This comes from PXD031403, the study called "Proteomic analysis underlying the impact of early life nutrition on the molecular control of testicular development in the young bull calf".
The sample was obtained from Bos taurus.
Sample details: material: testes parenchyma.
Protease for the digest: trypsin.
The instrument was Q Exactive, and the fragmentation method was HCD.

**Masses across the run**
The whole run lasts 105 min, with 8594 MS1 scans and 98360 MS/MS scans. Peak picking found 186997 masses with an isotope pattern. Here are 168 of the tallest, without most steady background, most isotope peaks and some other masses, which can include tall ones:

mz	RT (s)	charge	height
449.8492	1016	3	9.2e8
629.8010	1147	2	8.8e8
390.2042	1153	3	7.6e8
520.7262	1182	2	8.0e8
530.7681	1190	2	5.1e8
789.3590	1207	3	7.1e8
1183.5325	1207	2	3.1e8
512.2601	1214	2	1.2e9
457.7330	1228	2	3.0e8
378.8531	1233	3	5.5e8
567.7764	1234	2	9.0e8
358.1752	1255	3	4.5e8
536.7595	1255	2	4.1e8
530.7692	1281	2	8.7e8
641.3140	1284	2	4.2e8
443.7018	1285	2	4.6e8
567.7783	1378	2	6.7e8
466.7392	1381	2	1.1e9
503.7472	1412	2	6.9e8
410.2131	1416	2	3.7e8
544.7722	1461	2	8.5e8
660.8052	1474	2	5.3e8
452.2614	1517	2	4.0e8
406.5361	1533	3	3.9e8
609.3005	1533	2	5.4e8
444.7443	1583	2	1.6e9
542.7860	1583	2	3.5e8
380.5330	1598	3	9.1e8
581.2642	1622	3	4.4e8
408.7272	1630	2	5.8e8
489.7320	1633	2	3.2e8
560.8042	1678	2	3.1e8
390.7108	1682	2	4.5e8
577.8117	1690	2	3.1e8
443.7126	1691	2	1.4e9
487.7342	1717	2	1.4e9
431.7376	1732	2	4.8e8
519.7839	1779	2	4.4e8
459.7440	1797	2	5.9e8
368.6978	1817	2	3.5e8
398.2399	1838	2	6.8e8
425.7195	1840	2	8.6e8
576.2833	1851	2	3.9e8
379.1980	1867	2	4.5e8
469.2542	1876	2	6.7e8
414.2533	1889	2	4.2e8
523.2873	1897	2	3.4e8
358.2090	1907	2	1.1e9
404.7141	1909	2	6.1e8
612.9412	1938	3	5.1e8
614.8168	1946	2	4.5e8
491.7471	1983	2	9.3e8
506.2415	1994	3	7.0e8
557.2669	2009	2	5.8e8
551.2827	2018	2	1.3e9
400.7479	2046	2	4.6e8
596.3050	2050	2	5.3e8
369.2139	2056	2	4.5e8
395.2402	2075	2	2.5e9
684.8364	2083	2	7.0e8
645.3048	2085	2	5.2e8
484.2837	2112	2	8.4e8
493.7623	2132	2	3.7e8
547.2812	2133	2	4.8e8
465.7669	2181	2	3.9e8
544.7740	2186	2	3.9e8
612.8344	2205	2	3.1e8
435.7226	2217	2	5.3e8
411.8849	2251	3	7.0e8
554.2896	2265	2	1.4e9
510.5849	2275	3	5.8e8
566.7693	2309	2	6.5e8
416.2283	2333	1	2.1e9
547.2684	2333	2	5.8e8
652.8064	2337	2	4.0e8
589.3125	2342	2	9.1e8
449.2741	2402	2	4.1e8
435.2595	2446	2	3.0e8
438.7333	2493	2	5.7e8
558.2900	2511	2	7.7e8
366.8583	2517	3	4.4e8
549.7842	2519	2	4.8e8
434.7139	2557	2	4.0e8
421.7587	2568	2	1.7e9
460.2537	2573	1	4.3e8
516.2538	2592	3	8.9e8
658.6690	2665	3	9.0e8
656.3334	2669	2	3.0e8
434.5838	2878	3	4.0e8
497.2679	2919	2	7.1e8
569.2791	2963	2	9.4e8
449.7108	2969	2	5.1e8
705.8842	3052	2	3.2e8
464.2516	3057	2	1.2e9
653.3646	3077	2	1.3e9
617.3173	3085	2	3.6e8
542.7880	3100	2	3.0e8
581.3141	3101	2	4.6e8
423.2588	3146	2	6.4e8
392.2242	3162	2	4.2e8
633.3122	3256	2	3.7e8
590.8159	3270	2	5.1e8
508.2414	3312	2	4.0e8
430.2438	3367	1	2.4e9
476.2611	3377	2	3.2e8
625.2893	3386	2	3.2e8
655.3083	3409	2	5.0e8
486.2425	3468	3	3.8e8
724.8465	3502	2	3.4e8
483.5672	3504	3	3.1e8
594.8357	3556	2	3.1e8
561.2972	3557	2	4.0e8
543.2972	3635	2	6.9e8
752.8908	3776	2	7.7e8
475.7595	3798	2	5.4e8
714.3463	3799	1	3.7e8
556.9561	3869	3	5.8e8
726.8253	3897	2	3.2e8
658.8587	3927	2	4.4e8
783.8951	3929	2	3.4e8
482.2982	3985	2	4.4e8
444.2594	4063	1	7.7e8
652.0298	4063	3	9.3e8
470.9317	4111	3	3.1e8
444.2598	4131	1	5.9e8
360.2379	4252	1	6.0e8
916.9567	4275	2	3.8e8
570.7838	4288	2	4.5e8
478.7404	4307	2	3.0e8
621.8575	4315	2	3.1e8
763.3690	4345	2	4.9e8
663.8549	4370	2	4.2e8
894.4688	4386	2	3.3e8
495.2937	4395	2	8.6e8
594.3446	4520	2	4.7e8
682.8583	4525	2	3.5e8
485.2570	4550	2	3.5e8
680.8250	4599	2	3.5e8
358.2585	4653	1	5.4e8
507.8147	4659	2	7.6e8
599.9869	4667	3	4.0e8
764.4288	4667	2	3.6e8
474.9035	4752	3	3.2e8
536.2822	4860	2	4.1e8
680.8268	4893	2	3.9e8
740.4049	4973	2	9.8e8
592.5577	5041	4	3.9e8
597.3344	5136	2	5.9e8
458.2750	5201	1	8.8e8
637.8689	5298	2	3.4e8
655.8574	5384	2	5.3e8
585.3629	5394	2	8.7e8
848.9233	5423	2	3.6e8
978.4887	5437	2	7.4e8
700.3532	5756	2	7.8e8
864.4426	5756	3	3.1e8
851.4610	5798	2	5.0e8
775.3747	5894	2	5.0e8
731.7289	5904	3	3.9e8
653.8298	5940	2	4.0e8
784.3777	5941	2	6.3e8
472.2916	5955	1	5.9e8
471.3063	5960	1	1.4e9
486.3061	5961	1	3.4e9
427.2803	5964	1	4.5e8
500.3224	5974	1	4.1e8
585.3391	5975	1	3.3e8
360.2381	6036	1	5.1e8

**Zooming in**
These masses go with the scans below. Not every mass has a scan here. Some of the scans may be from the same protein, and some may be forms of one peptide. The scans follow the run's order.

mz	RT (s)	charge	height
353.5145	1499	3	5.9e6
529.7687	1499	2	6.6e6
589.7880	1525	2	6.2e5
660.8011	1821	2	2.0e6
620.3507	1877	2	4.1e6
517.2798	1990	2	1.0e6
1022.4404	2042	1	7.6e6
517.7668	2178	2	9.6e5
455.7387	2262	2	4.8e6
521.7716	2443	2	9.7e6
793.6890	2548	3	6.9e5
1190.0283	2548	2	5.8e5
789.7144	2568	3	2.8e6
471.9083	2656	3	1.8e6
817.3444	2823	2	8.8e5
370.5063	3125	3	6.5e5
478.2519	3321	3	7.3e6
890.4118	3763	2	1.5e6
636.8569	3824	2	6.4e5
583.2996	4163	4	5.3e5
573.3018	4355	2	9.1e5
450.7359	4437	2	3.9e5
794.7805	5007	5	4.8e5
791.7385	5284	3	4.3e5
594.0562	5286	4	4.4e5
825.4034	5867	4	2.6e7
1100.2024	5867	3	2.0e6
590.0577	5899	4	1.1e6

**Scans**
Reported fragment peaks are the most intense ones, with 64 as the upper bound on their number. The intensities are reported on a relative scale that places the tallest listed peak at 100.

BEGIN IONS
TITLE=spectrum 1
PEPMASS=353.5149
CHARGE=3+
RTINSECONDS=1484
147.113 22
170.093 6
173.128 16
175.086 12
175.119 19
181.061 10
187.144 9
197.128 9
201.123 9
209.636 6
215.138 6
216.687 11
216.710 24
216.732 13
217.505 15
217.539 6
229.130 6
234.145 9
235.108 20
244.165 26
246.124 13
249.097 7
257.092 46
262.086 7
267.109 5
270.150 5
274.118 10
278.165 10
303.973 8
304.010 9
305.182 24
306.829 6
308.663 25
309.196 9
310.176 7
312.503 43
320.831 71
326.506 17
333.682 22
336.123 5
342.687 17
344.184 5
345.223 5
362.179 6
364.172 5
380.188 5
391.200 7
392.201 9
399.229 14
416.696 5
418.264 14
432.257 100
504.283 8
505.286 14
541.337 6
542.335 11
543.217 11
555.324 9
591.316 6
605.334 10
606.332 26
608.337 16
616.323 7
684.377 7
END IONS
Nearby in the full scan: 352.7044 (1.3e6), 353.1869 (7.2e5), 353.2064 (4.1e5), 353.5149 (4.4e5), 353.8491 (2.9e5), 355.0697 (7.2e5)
Best match: NM(+15.99)LEHLASK
ID confidence: 99%
From: Neutral alpha-glucosidase AB (GANAB, F1N6Y1)
Fragment matches:
- y1, 147.113
- y2, 234.145
- y3, 305.182
- y4, 418.264
- y4^2, 209.636
- y5, 555.324
- y5^2, 278.165
- y6^2, 342.687
- y7^2, 399.229
- b2, 262.086
- y4-NH3^2, 201.123
- y6-H2O^2, 333.682

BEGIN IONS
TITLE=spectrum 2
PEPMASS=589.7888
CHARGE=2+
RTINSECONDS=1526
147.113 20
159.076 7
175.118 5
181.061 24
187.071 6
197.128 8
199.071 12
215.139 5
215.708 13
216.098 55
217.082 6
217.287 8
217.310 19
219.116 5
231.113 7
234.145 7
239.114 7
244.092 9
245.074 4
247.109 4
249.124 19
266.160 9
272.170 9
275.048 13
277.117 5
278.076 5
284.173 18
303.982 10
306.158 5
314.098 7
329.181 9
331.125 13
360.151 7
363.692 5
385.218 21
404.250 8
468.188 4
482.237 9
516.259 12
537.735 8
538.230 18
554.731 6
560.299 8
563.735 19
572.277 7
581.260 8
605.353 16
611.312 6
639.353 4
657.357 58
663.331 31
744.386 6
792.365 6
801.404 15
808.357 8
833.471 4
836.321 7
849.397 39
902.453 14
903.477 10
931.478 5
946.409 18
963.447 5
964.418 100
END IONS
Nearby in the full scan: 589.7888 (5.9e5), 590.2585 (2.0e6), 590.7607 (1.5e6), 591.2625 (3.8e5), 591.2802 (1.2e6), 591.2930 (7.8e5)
Best match: EFTGSPPSSAAK
ID confidence: 99%
From: TBC1 domain family member 5 (TBC1D5, F1N3C5)
Fragment matches:
- y1, 147.113
- y6, 560.299
- y7, 657.357
- y7^2, 329.181
- y8, 744.386
- y9, 801.404
- y10, 902.453
- b2, 277.117
- y7-H2O, 639.353
- y8-H2O^2, 363.692
- y11-H2O^2, 516.259
- b3-H2O, 360.151
- a2, 249.124

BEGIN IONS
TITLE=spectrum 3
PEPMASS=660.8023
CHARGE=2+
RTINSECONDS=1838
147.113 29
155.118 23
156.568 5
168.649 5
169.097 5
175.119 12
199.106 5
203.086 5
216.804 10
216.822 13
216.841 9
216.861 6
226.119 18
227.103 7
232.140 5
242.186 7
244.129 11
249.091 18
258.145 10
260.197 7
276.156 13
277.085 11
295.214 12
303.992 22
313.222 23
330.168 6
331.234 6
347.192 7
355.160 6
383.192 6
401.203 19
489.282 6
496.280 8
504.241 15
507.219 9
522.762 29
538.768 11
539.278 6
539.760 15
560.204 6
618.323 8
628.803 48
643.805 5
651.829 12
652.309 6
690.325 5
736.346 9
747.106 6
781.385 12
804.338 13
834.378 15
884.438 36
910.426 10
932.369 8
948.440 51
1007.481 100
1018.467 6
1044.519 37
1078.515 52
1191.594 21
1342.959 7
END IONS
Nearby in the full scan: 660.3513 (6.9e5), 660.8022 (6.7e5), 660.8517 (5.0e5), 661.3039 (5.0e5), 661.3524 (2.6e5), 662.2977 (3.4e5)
Best match: M(+15.99)EPLNNVC(+57.02)AEK
ID confidence: 99%
From: Chloride channel CLIC-like protein 1 (CLCC1, Q1LZF8)
Fragment matches:
- y1, 147.113
- y2, 276.156
- y3, 347.192
- y4, 507.219
- y7, 834.378
- y9, 1044.519
- y9^2, 522.762
- b2, 277.085
- y2-H2O, 258.145
- y3-NH3, 330.168
- a2, 249.091
- precursor-CH4SO^2, 628.803

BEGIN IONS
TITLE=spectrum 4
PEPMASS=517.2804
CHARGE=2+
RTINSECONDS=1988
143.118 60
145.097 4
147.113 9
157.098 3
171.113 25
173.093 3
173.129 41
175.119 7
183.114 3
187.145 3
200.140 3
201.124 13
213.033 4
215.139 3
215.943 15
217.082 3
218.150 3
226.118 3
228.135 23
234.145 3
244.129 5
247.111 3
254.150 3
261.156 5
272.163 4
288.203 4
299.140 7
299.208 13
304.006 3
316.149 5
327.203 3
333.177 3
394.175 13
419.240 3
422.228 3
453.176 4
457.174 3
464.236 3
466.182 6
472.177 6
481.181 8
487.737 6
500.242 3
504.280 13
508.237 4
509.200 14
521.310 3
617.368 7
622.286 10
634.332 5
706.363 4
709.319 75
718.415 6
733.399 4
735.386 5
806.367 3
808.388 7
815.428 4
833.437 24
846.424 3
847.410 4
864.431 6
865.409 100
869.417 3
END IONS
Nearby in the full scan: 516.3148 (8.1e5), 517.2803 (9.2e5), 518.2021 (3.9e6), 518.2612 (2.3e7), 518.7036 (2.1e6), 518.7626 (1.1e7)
Best match: SIDTLGSAAAK
ID confidence: 99%
From: Acyl-CoA dehydrogenase family member 11 (ACAD11, Q0P5G8)
Fragment matches:
- y1, 147.113
- y2, 218.150
- y6, 504.280
- y7, 617.368
- y8, 718.415
- y9, 833.437
- b2, 201.124
- b3, 316.149
- y2-H2O, 200.140
- y3-NH3, 272.163
- y6-NH3^2, 244.129
- y9-H2O, 815.428
- b2-H2O, 183.114
- a2, 173.129
Probable co-eluting peptide: AVGVSIDC(+57.02)SK, charge 2, m/z 518.26; its peaks: b2 171.113, b3 228.135, y2 234.145, b4 327.203, y3 394.175, y4 509.200, y5 622.286, y6 709.319, y7 808.388, y8 865.409

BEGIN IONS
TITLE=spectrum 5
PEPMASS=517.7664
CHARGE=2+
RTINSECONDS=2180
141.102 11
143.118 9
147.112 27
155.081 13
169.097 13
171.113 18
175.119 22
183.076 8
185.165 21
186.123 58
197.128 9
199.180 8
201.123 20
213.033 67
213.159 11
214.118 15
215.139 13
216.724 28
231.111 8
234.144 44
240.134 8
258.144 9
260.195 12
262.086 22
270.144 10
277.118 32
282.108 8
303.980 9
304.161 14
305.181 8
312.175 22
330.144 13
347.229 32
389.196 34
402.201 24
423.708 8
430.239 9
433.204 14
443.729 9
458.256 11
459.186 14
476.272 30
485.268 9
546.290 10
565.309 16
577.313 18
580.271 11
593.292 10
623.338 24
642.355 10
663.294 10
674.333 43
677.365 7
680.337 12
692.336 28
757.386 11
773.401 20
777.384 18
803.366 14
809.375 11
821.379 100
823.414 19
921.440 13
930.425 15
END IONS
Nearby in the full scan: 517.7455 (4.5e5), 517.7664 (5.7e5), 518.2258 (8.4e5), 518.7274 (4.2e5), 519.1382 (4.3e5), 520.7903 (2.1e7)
Best match: LGSPDYINR
ID confidence: 90%
From: 6-phosphofructo-2-kinase/fructose-2,6-biphosphatase 4 (PFKFB4, A0AAA9TI21)
Fragment matches:
- y1, 175.119
- y4, 565.309
- y5, 680.337
- y6, 777.384
- y6^2, 389.196
- y8, 921.440
- b2, 171.113
- b3, 258.144
- y7-H2O^2, 423.708
- b3-H2O, 240.134
- a2, 143.118

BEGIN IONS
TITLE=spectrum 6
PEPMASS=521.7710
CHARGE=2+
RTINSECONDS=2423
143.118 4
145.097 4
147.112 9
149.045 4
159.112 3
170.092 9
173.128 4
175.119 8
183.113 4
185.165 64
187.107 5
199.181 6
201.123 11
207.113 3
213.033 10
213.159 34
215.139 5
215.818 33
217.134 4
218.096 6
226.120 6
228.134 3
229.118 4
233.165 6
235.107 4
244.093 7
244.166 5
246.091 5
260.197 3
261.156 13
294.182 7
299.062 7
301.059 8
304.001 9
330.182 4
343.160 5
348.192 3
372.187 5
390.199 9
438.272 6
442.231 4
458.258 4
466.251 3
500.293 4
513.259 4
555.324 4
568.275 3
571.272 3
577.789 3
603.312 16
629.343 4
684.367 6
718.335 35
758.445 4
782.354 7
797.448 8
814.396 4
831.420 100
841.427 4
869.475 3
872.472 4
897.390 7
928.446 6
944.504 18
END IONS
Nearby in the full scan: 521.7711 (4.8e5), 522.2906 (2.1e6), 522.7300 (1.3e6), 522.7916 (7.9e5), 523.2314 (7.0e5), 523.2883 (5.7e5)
Compared with scan 1, this peptide measures about 16.00 Da lighter. Shared peaks include scan 1's y1 and y5. Shifted by that mass: that scan's b2 to 246.091.
Best match: NMLEHLASK
ID confidence: 90%
From: Neutral alpha-glucosidase AB (GANAB, F1N6Y1)
Fragment matches:
- y1, 147.112
- y5, 555.324
- y6, 684.367
- y7, 797.448
- b2, 246.091
- y4-NH3^2, 201.123
- a2, 218.096
- precursor-NH3^2, 513.259
Probable co-eluting peptide: VLLDNVENK, charge 2, m/z 522.29; its peaks: b2 213.159, y2 261.156, y3 390.199, y5 603.312, y6 718.335, y7 831.420, y8 944.504

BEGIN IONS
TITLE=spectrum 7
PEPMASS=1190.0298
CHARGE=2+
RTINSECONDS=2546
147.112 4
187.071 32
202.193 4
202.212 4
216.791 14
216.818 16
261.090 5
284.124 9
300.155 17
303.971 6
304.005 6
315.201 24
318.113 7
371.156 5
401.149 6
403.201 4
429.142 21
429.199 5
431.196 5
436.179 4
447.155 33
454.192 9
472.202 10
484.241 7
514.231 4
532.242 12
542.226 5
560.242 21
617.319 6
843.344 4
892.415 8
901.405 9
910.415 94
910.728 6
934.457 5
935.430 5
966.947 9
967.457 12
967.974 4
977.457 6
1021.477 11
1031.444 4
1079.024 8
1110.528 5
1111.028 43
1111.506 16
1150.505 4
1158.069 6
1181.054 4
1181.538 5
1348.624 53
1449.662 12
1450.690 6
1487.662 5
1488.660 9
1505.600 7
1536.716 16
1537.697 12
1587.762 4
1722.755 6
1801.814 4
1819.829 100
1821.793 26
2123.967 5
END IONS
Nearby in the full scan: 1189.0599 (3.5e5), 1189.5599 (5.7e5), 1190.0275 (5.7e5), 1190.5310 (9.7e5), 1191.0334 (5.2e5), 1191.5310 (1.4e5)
Best match: EMGEIPGESTPTESSTESSQPAK
ID confidence: 99%
From: Chloride channel CLIC-like protein 1 (CLCC1, Q1LZF8)
Fragment matches:
- y1, 147.112
- y3, 315.201
- y6, 617.319
- y9, 934.457
- y10, 1021.477
- y11, 1150.505
- y13, 1348.624
- y14, 1449.662
- y15, 1536.716
- y17, 1722.755
- y18, 1819.829
- y18^2, 910.415
- y19^2, 966.947
- b2, 261.090
- b3, 318.113
- b4, 447.155
- b5, 560.242
- b8, 843.344
- b10, 1031.444
- y18-H2O, 1801.814
- y18-H2O^2, 901.405
- b4-H2O, 429.142
- b5-H2O, 542.226
- a5, 532.242
- precursor-NH3^2, 1181.538
- GE internal, 187.071
- PGE internal, 284.124
- GEI internal, 300.155
- PGES internal, 371.156
- TPTE internal, 429.199
- MGEI internal, 431.196
- PGEST internal, 472.202
- y19^2 isotope, 967.457

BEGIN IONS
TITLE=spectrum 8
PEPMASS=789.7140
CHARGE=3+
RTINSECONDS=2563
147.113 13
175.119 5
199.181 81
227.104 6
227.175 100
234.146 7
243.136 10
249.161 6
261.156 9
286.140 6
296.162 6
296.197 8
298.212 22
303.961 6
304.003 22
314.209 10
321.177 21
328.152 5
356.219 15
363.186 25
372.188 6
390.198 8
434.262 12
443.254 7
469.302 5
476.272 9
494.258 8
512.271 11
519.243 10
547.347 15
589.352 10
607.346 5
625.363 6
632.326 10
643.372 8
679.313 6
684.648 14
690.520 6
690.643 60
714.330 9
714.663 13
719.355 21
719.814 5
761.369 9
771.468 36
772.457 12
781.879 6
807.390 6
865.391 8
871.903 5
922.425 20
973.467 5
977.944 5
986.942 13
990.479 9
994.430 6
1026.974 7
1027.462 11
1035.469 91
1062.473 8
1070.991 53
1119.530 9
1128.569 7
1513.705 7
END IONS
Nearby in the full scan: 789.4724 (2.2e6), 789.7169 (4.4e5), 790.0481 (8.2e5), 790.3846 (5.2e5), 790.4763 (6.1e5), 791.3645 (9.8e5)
Best match: LLAPETETHQQETQELEENK
ID confidence: 99%
From: TOR1AIP2 protein (TOR1AIP2, A5PKH0)
Fragment matches:
- y1, 147.113
- y2, 261.156
- y3, 390.198
- y4, 519.243
- y5, 632.326
- y6, 761.369
- y8, 990.479
- y9, 1119.530
- y13^2, 807.390
- y14^2, 871.903
- y15^2, 922.425
- y16^2, 986.942
- y17^2, 1035.469
- y18^2, 1070.991
- y18^3, 714.330
- b2, 227.175
- b3, 298.212
- b6, 625.363
- y3-H2O, 372.188
- y11-H2O^2, 679.313
- y16-H2O^2, 977.944
- y17-NH3^2, 1026.974
- y18-NH3^2, 1062.473
- b6-H2O, 607.346
- a2, 199.181
- PE internal, 227.104
- EL internal, 243.136
- PET internal, 328.152
- y18^3 isotope, 714.663

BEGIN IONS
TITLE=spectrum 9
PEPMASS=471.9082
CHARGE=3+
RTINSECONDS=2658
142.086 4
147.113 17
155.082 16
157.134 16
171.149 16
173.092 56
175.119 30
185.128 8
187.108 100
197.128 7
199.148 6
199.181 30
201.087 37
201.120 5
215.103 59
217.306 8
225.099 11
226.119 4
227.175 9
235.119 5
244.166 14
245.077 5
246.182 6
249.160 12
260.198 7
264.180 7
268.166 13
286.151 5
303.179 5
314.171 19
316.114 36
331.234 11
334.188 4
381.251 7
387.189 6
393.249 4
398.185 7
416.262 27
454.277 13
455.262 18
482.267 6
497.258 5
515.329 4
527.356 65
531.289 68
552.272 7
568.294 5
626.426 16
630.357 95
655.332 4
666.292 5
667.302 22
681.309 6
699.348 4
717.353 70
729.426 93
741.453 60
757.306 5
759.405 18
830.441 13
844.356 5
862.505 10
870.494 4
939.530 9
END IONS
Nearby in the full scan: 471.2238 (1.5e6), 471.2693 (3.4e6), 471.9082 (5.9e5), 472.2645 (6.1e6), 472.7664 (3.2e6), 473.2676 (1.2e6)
Best match: NGDQHPSATLFVK
ID confidence: 90%
From: 1-phosphatidylinositol 4,5-bisphosphate phosphodiesterase delta-1 (PLCD1, P10895)
Fragment matches:
- y1, 147.113
- y2, 246.182
- y3, 393.249
- y3^2, 197.128
- y8, 862.505
Probable co-eluting peptide: AEDVPVALK, charge 2, m/z 471.27; its peaks: b2 201.087, y2 260.198, b3 316.114, y3 331.234, y5 527.356, y6 626.426, y7 741.453, y8 870.494

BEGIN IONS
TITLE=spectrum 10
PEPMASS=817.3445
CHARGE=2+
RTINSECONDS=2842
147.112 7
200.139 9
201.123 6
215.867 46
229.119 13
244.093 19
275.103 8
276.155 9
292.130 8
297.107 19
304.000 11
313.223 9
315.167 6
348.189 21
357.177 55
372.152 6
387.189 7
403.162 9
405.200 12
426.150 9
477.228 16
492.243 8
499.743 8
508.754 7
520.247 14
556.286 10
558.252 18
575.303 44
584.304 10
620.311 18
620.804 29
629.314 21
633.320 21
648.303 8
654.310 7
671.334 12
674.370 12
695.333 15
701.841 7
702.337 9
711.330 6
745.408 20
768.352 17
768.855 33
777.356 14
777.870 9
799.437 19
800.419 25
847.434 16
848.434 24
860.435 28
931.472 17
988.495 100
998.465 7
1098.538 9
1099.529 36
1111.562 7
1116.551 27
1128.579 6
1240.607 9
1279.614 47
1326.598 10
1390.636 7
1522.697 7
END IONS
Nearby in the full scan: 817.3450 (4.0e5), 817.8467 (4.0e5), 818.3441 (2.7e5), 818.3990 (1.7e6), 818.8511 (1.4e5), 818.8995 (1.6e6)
Best match: unknown

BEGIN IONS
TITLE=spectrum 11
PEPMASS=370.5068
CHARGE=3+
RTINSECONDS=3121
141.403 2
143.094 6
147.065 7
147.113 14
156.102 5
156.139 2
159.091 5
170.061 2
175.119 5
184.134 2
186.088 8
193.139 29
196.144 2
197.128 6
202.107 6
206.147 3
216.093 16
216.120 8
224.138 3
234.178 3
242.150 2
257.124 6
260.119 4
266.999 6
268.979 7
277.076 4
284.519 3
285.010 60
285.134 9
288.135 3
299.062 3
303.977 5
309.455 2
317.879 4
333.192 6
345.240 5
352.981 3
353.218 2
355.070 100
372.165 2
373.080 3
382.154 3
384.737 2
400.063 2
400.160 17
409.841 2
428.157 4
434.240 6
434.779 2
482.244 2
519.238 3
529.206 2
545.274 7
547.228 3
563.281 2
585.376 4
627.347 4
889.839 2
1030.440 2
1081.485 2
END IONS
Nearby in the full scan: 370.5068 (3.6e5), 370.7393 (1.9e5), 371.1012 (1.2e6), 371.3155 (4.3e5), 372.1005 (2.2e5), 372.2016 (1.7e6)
Best match: FHDFETWK
ID confidence: 99%
From: Chloride channel CLIC-like protein 1 (CLCC1, Q1LZF8)
Fragment matches:
- y1, 147.113
- y2, 333.192
- y3, 434.240
- y4, 563.281
- b2, 285.134
- b3, 400.160
- b4, 547.228
- y4-H2O, 545.274
- b3-H2O, 382.154
- a3, 372.165
- a4, 519.238
- imm W, 159.091

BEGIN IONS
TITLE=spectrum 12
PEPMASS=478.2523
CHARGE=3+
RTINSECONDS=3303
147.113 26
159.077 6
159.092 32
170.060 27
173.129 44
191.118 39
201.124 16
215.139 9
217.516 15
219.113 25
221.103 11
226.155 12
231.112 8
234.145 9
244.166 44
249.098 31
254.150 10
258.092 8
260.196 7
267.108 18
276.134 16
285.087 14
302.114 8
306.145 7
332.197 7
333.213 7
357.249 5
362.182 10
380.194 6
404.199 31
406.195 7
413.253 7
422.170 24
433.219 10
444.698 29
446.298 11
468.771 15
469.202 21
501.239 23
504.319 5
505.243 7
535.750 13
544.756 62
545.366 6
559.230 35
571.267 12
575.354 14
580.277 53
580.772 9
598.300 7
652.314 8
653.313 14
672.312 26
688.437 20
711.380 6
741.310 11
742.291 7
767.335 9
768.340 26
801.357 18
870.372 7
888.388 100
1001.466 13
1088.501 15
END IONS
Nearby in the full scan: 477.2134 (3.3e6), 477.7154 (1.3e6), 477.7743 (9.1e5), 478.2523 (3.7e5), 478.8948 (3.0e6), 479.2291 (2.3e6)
Best match: ERPGADDFVLVSK
ID confidence: 99%
From: TBC1 domain family member 5 (TBC1D5, F1N3C5)
Fragment matches:
- y1, 147.113
- y2, 234.145
- y3, 333.213
- y4, 446.298
- y5, 545.366
- b7, 741.310
- b8, 888.388
- b8^2, 444.698
- y4-NH3^2, 215.139
- b8-H2O, 870.372
Probable co-eluting peptide: EHLAFLPK, charge 2, m/z 477.77; its peaks: y2 244.166, b2 267.108, y3 357.249, b3 380.194, y4 504.319, y5 575.354, b5 598.300, y6 688.437, b6 711.380

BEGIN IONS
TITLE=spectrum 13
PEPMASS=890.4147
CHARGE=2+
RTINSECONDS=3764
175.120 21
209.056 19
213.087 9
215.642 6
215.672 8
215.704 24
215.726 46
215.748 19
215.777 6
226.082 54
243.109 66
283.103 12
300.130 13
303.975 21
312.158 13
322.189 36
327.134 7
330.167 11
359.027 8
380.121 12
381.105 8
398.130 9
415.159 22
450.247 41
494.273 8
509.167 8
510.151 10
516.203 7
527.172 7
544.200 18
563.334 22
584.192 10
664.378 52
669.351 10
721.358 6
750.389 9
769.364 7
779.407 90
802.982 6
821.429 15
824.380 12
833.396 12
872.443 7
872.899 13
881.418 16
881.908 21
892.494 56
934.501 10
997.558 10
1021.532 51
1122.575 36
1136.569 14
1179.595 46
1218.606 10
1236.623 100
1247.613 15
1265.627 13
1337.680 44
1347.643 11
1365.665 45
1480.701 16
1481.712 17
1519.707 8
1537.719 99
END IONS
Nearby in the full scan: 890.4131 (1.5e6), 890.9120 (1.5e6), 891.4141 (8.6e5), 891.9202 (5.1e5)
Best match: NQGDEGGTEIDTLQFR
ID confidence: 99%
From: DNA-directed RNA polymerases I and III subunit RPAC1 (POLR1C, Q32L22)
Fragment matches:
- y1, 175.120
- y2, 322.189
- y3, 450.247
- y4, 563.334
- y5, 664.378
- y6, 779.407
- y7, 892.494
- y8, 1021.532
- y9, 1122.575
- y10, 1179.595
- y11, 1236.623
- y12, 1365.665
- y13, 1480.701
- y14, 1537.719
- y14^2, 769.364
- y15^2, 833.396
- b2, 243.109
- b3, 300.130
- b4, 415.159
- b5, 544.200
- y11-H2O, 1218.606
- y12-H2O, 1347.643
- y14-H2O, 1519.707
- y15-H2O^2, 824.380
- b2-NH3, 226.082
- b3-NH3, 283.103
- b4-NH3, 398.130
- b5-NH3, 527.172
- b6-NH3, 584.192
- a5, 516.203
- precursor-H2O^2, 881.418
- precursor-NH3^2, 881.908
- IDT-H2O internal, 312.158
- IDT internal, 330.167
- y13 isotope, 1481.712
Probable co-eluting peptide: VDATEESDLAQQYGVR, charge 2, m/z 890.92; its peaks: y4 494.273, y6 750.389, y7 821.429, y10 1136.569

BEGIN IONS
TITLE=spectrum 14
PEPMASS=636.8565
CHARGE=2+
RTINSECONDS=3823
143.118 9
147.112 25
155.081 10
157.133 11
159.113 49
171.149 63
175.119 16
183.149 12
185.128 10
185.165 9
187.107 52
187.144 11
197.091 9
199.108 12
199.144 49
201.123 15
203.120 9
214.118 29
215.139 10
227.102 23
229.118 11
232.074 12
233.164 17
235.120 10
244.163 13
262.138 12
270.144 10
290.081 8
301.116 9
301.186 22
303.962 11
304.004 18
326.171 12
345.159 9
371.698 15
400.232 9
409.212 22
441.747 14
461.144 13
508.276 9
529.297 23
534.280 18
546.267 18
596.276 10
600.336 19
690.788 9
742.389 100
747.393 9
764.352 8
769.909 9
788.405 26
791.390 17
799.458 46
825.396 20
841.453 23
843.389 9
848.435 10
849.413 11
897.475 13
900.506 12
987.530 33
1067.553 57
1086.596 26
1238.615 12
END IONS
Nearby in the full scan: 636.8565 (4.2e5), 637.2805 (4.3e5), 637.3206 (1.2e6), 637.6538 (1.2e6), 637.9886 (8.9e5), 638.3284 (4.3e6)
Best match: SVVSTPVDLEVK
ID confidence: 90%
From: Sterol regulatory element-binding protein cleavage-activating protein (SCAP, A6QM06)
Fragment matches:
- y1, 147.112
- y7, 799.458
- y7^2, 400.232
- y8, 900.506
- y9, 987.530
- y10, 1086.596
- b2, 187.107
- y8-H2O^2, 441.747
- a2, 159.113

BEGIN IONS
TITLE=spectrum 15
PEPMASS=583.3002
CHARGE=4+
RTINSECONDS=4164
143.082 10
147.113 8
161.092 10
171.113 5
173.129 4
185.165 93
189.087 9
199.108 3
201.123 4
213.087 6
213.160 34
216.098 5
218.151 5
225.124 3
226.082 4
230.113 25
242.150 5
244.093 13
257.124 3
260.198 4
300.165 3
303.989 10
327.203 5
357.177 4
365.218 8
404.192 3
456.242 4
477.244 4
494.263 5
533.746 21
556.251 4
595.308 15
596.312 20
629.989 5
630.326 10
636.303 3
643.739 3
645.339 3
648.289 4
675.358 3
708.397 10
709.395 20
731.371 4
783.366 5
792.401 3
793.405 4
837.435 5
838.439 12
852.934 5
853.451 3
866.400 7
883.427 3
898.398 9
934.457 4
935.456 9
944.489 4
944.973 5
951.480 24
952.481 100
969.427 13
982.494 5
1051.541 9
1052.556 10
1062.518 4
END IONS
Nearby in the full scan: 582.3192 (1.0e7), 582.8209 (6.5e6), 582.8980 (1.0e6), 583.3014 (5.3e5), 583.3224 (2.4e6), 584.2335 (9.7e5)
Best match: LQSNPSLEGVSHVVVDEVHER
ID confidence: 90%
From: a variant or close relative of ATP-dependent RNA helicase DHX30 (DHX30, Q2NKY8)
Fragment matches:
- y7, 883.427
- y8, 982.494
- y13^2, 731.371
- y17^2, 944.489
- y17^3, 629.989
- b2, 242.150
- y7-NH3, 866.400
- b2-NH3, 225.124
- y17^3 isotope, 630.326

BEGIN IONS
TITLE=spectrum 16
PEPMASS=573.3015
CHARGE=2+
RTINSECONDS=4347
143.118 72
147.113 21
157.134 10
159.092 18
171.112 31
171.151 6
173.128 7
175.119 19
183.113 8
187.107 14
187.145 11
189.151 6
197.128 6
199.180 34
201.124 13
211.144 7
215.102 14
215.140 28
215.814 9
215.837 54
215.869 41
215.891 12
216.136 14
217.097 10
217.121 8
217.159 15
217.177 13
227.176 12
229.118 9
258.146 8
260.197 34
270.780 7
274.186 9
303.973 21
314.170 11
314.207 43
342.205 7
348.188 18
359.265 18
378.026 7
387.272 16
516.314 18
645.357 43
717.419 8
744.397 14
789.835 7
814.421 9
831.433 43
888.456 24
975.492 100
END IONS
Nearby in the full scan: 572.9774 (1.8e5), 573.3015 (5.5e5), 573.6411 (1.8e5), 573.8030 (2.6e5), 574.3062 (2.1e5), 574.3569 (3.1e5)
Best match: AVSGWEEVLR
ID confidence: 99%
From: ATP-dependent RNA helicase DHX30 (DHX30, Q2NKY8)
Fragment matches:
- y1, 175.119
- y3, 387.272
- y4, 516.314
- y5, 645.357
- y6, 831.433
- y7, 888.456
- y8, 975.492
- b2, 171.112
- b3, 258.146
- a2, 143.118
- VS internal, 187.107
- EV-CO internal, 201.124
- EV internal, 229.118
- imm W, 159.092

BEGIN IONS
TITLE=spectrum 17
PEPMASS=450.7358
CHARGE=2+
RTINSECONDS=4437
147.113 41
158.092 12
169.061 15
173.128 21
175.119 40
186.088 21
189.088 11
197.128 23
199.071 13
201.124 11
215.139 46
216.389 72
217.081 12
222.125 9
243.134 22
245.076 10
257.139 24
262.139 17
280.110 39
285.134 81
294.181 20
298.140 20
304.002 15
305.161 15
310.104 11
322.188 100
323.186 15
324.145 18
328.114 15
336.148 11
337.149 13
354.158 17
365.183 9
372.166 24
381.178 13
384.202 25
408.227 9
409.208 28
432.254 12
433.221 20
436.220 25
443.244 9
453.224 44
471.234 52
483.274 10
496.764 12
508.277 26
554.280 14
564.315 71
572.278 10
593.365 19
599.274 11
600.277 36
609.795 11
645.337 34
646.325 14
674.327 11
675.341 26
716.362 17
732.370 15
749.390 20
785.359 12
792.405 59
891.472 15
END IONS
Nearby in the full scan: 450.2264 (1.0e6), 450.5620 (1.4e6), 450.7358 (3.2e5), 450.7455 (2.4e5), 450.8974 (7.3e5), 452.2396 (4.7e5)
Best match: C(+57.02)FSIVFK
ID confidence: 90%
From: 1-phosphatidylinositol 4,5-bisphosphate phosphodiesterase delta-1 (PLCD1, P10895)
Fragment matches:
- y1, 147.113
- y2, 294.181
- y5, 593.365
- a2, 280.110
Probable co-eluting peptide: HFSVEGQLEFR, charge 3, m/z 450.23; its peaks: y1 175.119, b2 285.134, y2 322.188, b3 372.166, b4 471.234, y4 564.315, b5 600.277, y6 749.390, b7 785.359

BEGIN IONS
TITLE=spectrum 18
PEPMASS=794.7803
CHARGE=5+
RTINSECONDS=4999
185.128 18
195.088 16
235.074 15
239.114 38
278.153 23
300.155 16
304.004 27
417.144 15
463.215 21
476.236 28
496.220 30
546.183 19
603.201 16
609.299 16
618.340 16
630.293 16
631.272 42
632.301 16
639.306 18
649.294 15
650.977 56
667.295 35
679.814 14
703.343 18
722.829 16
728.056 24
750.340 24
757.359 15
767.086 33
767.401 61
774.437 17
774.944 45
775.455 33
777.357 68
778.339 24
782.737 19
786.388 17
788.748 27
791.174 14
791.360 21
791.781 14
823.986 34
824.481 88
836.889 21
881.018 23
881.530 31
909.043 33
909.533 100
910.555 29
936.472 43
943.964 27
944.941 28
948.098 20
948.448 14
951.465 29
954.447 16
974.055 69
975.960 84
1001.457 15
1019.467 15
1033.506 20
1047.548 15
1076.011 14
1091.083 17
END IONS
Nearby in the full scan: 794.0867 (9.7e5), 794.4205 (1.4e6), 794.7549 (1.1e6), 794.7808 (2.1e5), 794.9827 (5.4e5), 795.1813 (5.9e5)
Best match: THSDSKPYGPTSVSLDFSLPGM(+15.99)EHVYGIPEHADNLR
ID confidence: 60%
From: Neutral alpha-glucosidase AB (GANAB, F1N6Y1), if the peptide is right
Fragment matches:
- y8, 951.465
- y8^2, 476.236
- y17^2, 975.960
- y17^3, 650.977
- y19^2, 1076.011
- b2, 239.114
- b14^2, 722.829
- b16^2, 836.889
- y17-CH4SO^2, 943.964
- b18-H2O^2, 944.941
- precursor-H2O^5, 791.174

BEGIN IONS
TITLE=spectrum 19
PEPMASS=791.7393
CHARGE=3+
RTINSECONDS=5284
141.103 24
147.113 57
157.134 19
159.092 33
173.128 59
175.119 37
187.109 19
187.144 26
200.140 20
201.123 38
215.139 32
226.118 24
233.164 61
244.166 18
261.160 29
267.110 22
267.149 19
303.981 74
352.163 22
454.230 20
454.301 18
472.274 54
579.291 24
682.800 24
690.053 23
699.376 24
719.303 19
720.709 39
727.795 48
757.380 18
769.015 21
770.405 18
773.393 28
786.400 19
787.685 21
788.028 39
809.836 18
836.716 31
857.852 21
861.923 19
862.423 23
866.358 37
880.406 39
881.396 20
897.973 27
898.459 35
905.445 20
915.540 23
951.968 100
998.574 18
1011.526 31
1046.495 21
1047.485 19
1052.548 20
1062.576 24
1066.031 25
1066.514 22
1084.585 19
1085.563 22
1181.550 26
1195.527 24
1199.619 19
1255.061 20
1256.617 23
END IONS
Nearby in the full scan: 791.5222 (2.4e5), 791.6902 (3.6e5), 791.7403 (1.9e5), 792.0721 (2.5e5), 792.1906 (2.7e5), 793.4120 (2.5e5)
Best match: DVHNIYGLYVHM(+15.99)ATADGLVLR
ID confidence: 90%
From: Neutral alpha-glucosidase AB (GANAB, F1N6Y1)
Fragment matches:
- y1, 175.119
- y9, 915.540
- y10, 1062.576
- y11, 1199.619
- y16^2, 897.973
- y18^2, 1011.526
- b3, 352.163
- b5, 579.291
- y10-CH4SO, 998.574
- a2, 187.109
- precursor-CH4SO^3, 770.405

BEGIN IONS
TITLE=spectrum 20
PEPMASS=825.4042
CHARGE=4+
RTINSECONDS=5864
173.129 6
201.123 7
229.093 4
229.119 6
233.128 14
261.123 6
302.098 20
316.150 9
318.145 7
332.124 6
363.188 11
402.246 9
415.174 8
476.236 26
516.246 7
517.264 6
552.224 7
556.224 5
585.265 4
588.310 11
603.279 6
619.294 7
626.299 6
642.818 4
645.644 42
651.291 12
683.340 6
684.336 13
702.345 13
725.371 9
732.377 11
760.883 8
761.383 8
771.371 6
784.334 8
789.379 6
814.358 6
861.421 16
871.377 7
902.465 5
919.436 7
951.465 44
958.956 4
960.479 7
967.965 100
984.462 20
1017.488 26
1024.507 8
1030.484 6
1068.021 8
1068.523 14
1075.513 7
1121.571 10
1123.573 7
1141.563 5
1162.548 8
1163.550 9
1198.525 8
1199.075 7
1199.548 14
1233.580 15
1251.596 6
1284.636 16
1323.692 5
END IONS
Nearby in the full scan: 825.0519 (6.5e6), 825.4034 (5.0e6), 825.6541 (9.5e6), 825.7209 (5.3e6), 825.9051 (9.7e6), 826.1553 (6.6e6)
Best match: PYGPTSVSLDFSLPGMEHVYGIPEHADNLR
ID confidence: 99%
From: Neutral alpha-glucosidase AB (GANAB, F1N6Y1)
Fragment matches:
- y3, 402.246
- y5, 588.310
- y6, 725.371
- y6^2, 363.188
- y8, 951.465
- y8^2, 476.236
- y10, 1121.571
- y11, 1284.636
- y11^2, 642.818
- y13^2, 760.883
- y16^2, 919.436
- y17^2, 967.965
- y17^3, 645.644
- y18^2, 1024.507
- y18^3, 683.340
- y19^2, 1068.021
- y20^2, 1141.563
- y21^2, 1199.075
- b2, 261.123
- b3, 318.145
- b5, 516.246
- b6, 603.279
- b7, 702.345
- b8, 789.379
- b9, 902.465
- b10, 1017.488
- b12, 1251.596
- y17-H2O^2, 958.956
- b6-H2O, 585.265
- b7-H2O, 684.336
- b8-H2O, 771.371
- b12-H2O, 1233.580
- a2, 233.128
- a8, 761.383
- SL-CO internal, 173.129
- SL internal, 201.123
- LD internal, 229.119
- SLD internal, 316.150
- PGMEH internal, 552.224
- PGMEHV internal, 651.291
- y19^2 isotope, 1068.523

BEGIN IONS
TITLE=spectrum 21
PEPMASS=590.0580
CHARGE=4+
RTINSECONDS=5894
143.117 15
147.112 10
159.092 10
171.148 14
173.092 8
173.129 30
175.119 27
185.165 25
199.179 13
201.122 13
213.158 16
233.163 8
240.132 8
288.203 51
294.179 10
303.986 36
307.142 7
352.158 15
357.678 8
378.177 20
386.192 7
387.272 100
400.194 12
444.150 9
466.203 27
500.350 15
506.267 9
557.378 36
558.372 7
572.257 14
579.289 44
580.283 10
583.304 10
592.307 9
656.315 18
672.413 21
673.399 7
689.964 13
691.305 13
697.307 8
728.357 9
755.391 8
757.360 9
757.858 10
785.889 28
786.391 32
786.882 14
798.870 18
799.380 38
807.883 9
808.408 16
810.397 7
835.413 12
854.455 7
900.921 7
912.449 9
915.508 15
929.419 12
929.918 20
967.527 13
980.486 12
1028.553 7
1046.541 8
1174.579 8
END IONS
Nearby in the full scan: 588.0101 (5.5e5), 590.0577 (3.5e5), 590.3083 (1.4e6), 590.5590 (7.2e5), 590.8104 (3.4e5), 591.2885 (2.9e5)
Relative to scan 19, the neutral mass is about 15.99 Da lighter. Shared peaks include that scan's b3, b5 and y1.
Best match: DVHNIYGLYVHMATADGLVLR
ID confidence: 99%
From: Neutral alpha-glucosidase AB (GANAB, F1N6Y1)
Fragment matches:
- y1, 175.119
- y2, 288.203
- y3, 387.272
- y4, 500.350
- y5, 557.378
- y6, 672.413
- y9, 915.508
- y10, 1046.541
- y11^2, 592.307
- b3, 352.158
- b4, 466.203
- b5, 579.289
- b7, 799.380
- b7^2, 400.194
- b8, 912.449
- b10, 1174.579
- b11^2, 656.315
- b13^2, 757.360
- b14^2, 807.883
- b16^2, 900.921
- b17^2, 929.419
- b20^3, 728.357
- y10-H2O, 1028.553
- y11-H2O^2, 583.304
- b14-H2O^2, 798.870
- AT internal, 173.092
- LV-CO internal, 185.165
- LV internal, 213.158
- b13^2 isotope, 757.858
- b17^2 isotope, 929.918

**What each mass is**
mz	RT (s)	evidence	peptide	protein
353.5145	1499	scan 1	NM(+15.99)LEHLASK	GANAB
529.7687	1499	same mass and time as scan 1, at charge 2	NM(+15.99)LEHLASK	GANAB
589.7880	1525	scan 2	EFTGSPPSSAAK	TBC1D5
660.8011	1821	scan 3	M(+15.99)EPLNNVC(+57.02)AEK	CLCC1
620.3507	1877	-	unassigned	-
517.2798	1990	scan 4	SIDTLGSAAAK	ACAD11
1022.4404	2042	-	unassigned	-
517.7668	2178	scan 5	LGSPDYINR	PFKFB4
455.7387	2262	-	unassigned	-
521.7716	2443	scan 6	NMLEHLASK	GANAB
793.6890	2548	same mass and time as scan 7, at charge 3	EMGEIPGESTPTESSTESSQPAK	CLCC1
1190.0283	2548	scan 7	EMGEIPGESTPTESSTESSQPAK	CLCC1
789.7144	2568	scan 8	LLAPETETHQQETQELEENK	TOR1AIP2
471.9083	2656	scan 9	NGDQHPSATLFVK	PLCD1
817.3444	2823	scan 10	unassigned	-
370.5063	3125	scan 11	FHDFETWK	CLCC1
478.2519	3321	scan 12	ERPGADDFVLVSK	TBC1D5
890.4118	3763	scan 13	NQGDEGGTEIDTLQFR	POLR1C
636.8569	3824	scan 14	SVVSTPVDLEVK	SCAP
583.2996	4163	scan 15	LQSNPSLEGVSHVVVDEVHER	a variant or close relative of DHX30
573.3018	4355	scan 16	AVSGWEEVLR	DHX30
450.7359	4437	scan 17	C(+57.02)FSIVFK	PLCD1
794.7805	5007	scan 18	THSDSKPYGPTSVSLDFSLPGM(+15.99)EHVYGIPEHADNLR (uncertain)	GANAB, if the peptide is right
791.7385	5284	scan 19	DVHNIYGLYVHM(+15.99)ATADGLVLR	GANAB
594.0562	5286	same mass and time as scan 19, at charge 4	DVHNIYGLYVHM(+15.99)ATADGLVLR	GANAB
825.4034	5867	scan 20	PYGPTSVSLDFSLPGMEHVYGIPEHADNLR	GANAB
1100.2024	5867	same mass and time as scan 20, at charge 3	PYGPTSVSLDFSLPGMEHVYGIPEHADNLR	GANAB
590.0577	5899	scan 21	DVHNIYGLYVHMATADGLVLR	GANAB

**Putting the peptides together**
- Scans 1, 6, 19, 20 and 21: 3 peptides of Neutral alpha-glucosidase AB (GANAB, F1N6Y1). These scans cover residues 260-289, 473-481 and 592-612 of its 966 residues. Scan 18 may belong here too.
- Scans 2 and 12: 2 peptides of TBC1 domain family member 5 (TBC1D5, F1N3C5). These scans cover residues 568-579 and 726-738 of its 809 residues.
- Scans 3, 7 and 11: 3 peptides of Chloride channel CLIC-like protein 1 (CLCC1, Q1LZF8). These scans cover residues 164-171, 247-257 and 473-495 of its 542 residues.
- Scans 9 and 17: 2 peptides of 1-phosphatidylinositol 4,5-bisphosphate phosphodiesterase delta-1 (PLCD1, P10895). These scans cover residues 96-102 and 739-751 of its 756 residues.
- Scans 15 and 16: 2 peptides of ATP-dependent RNA helicase DHX30 (DHX30, Q2NKY8) or of its close relatives.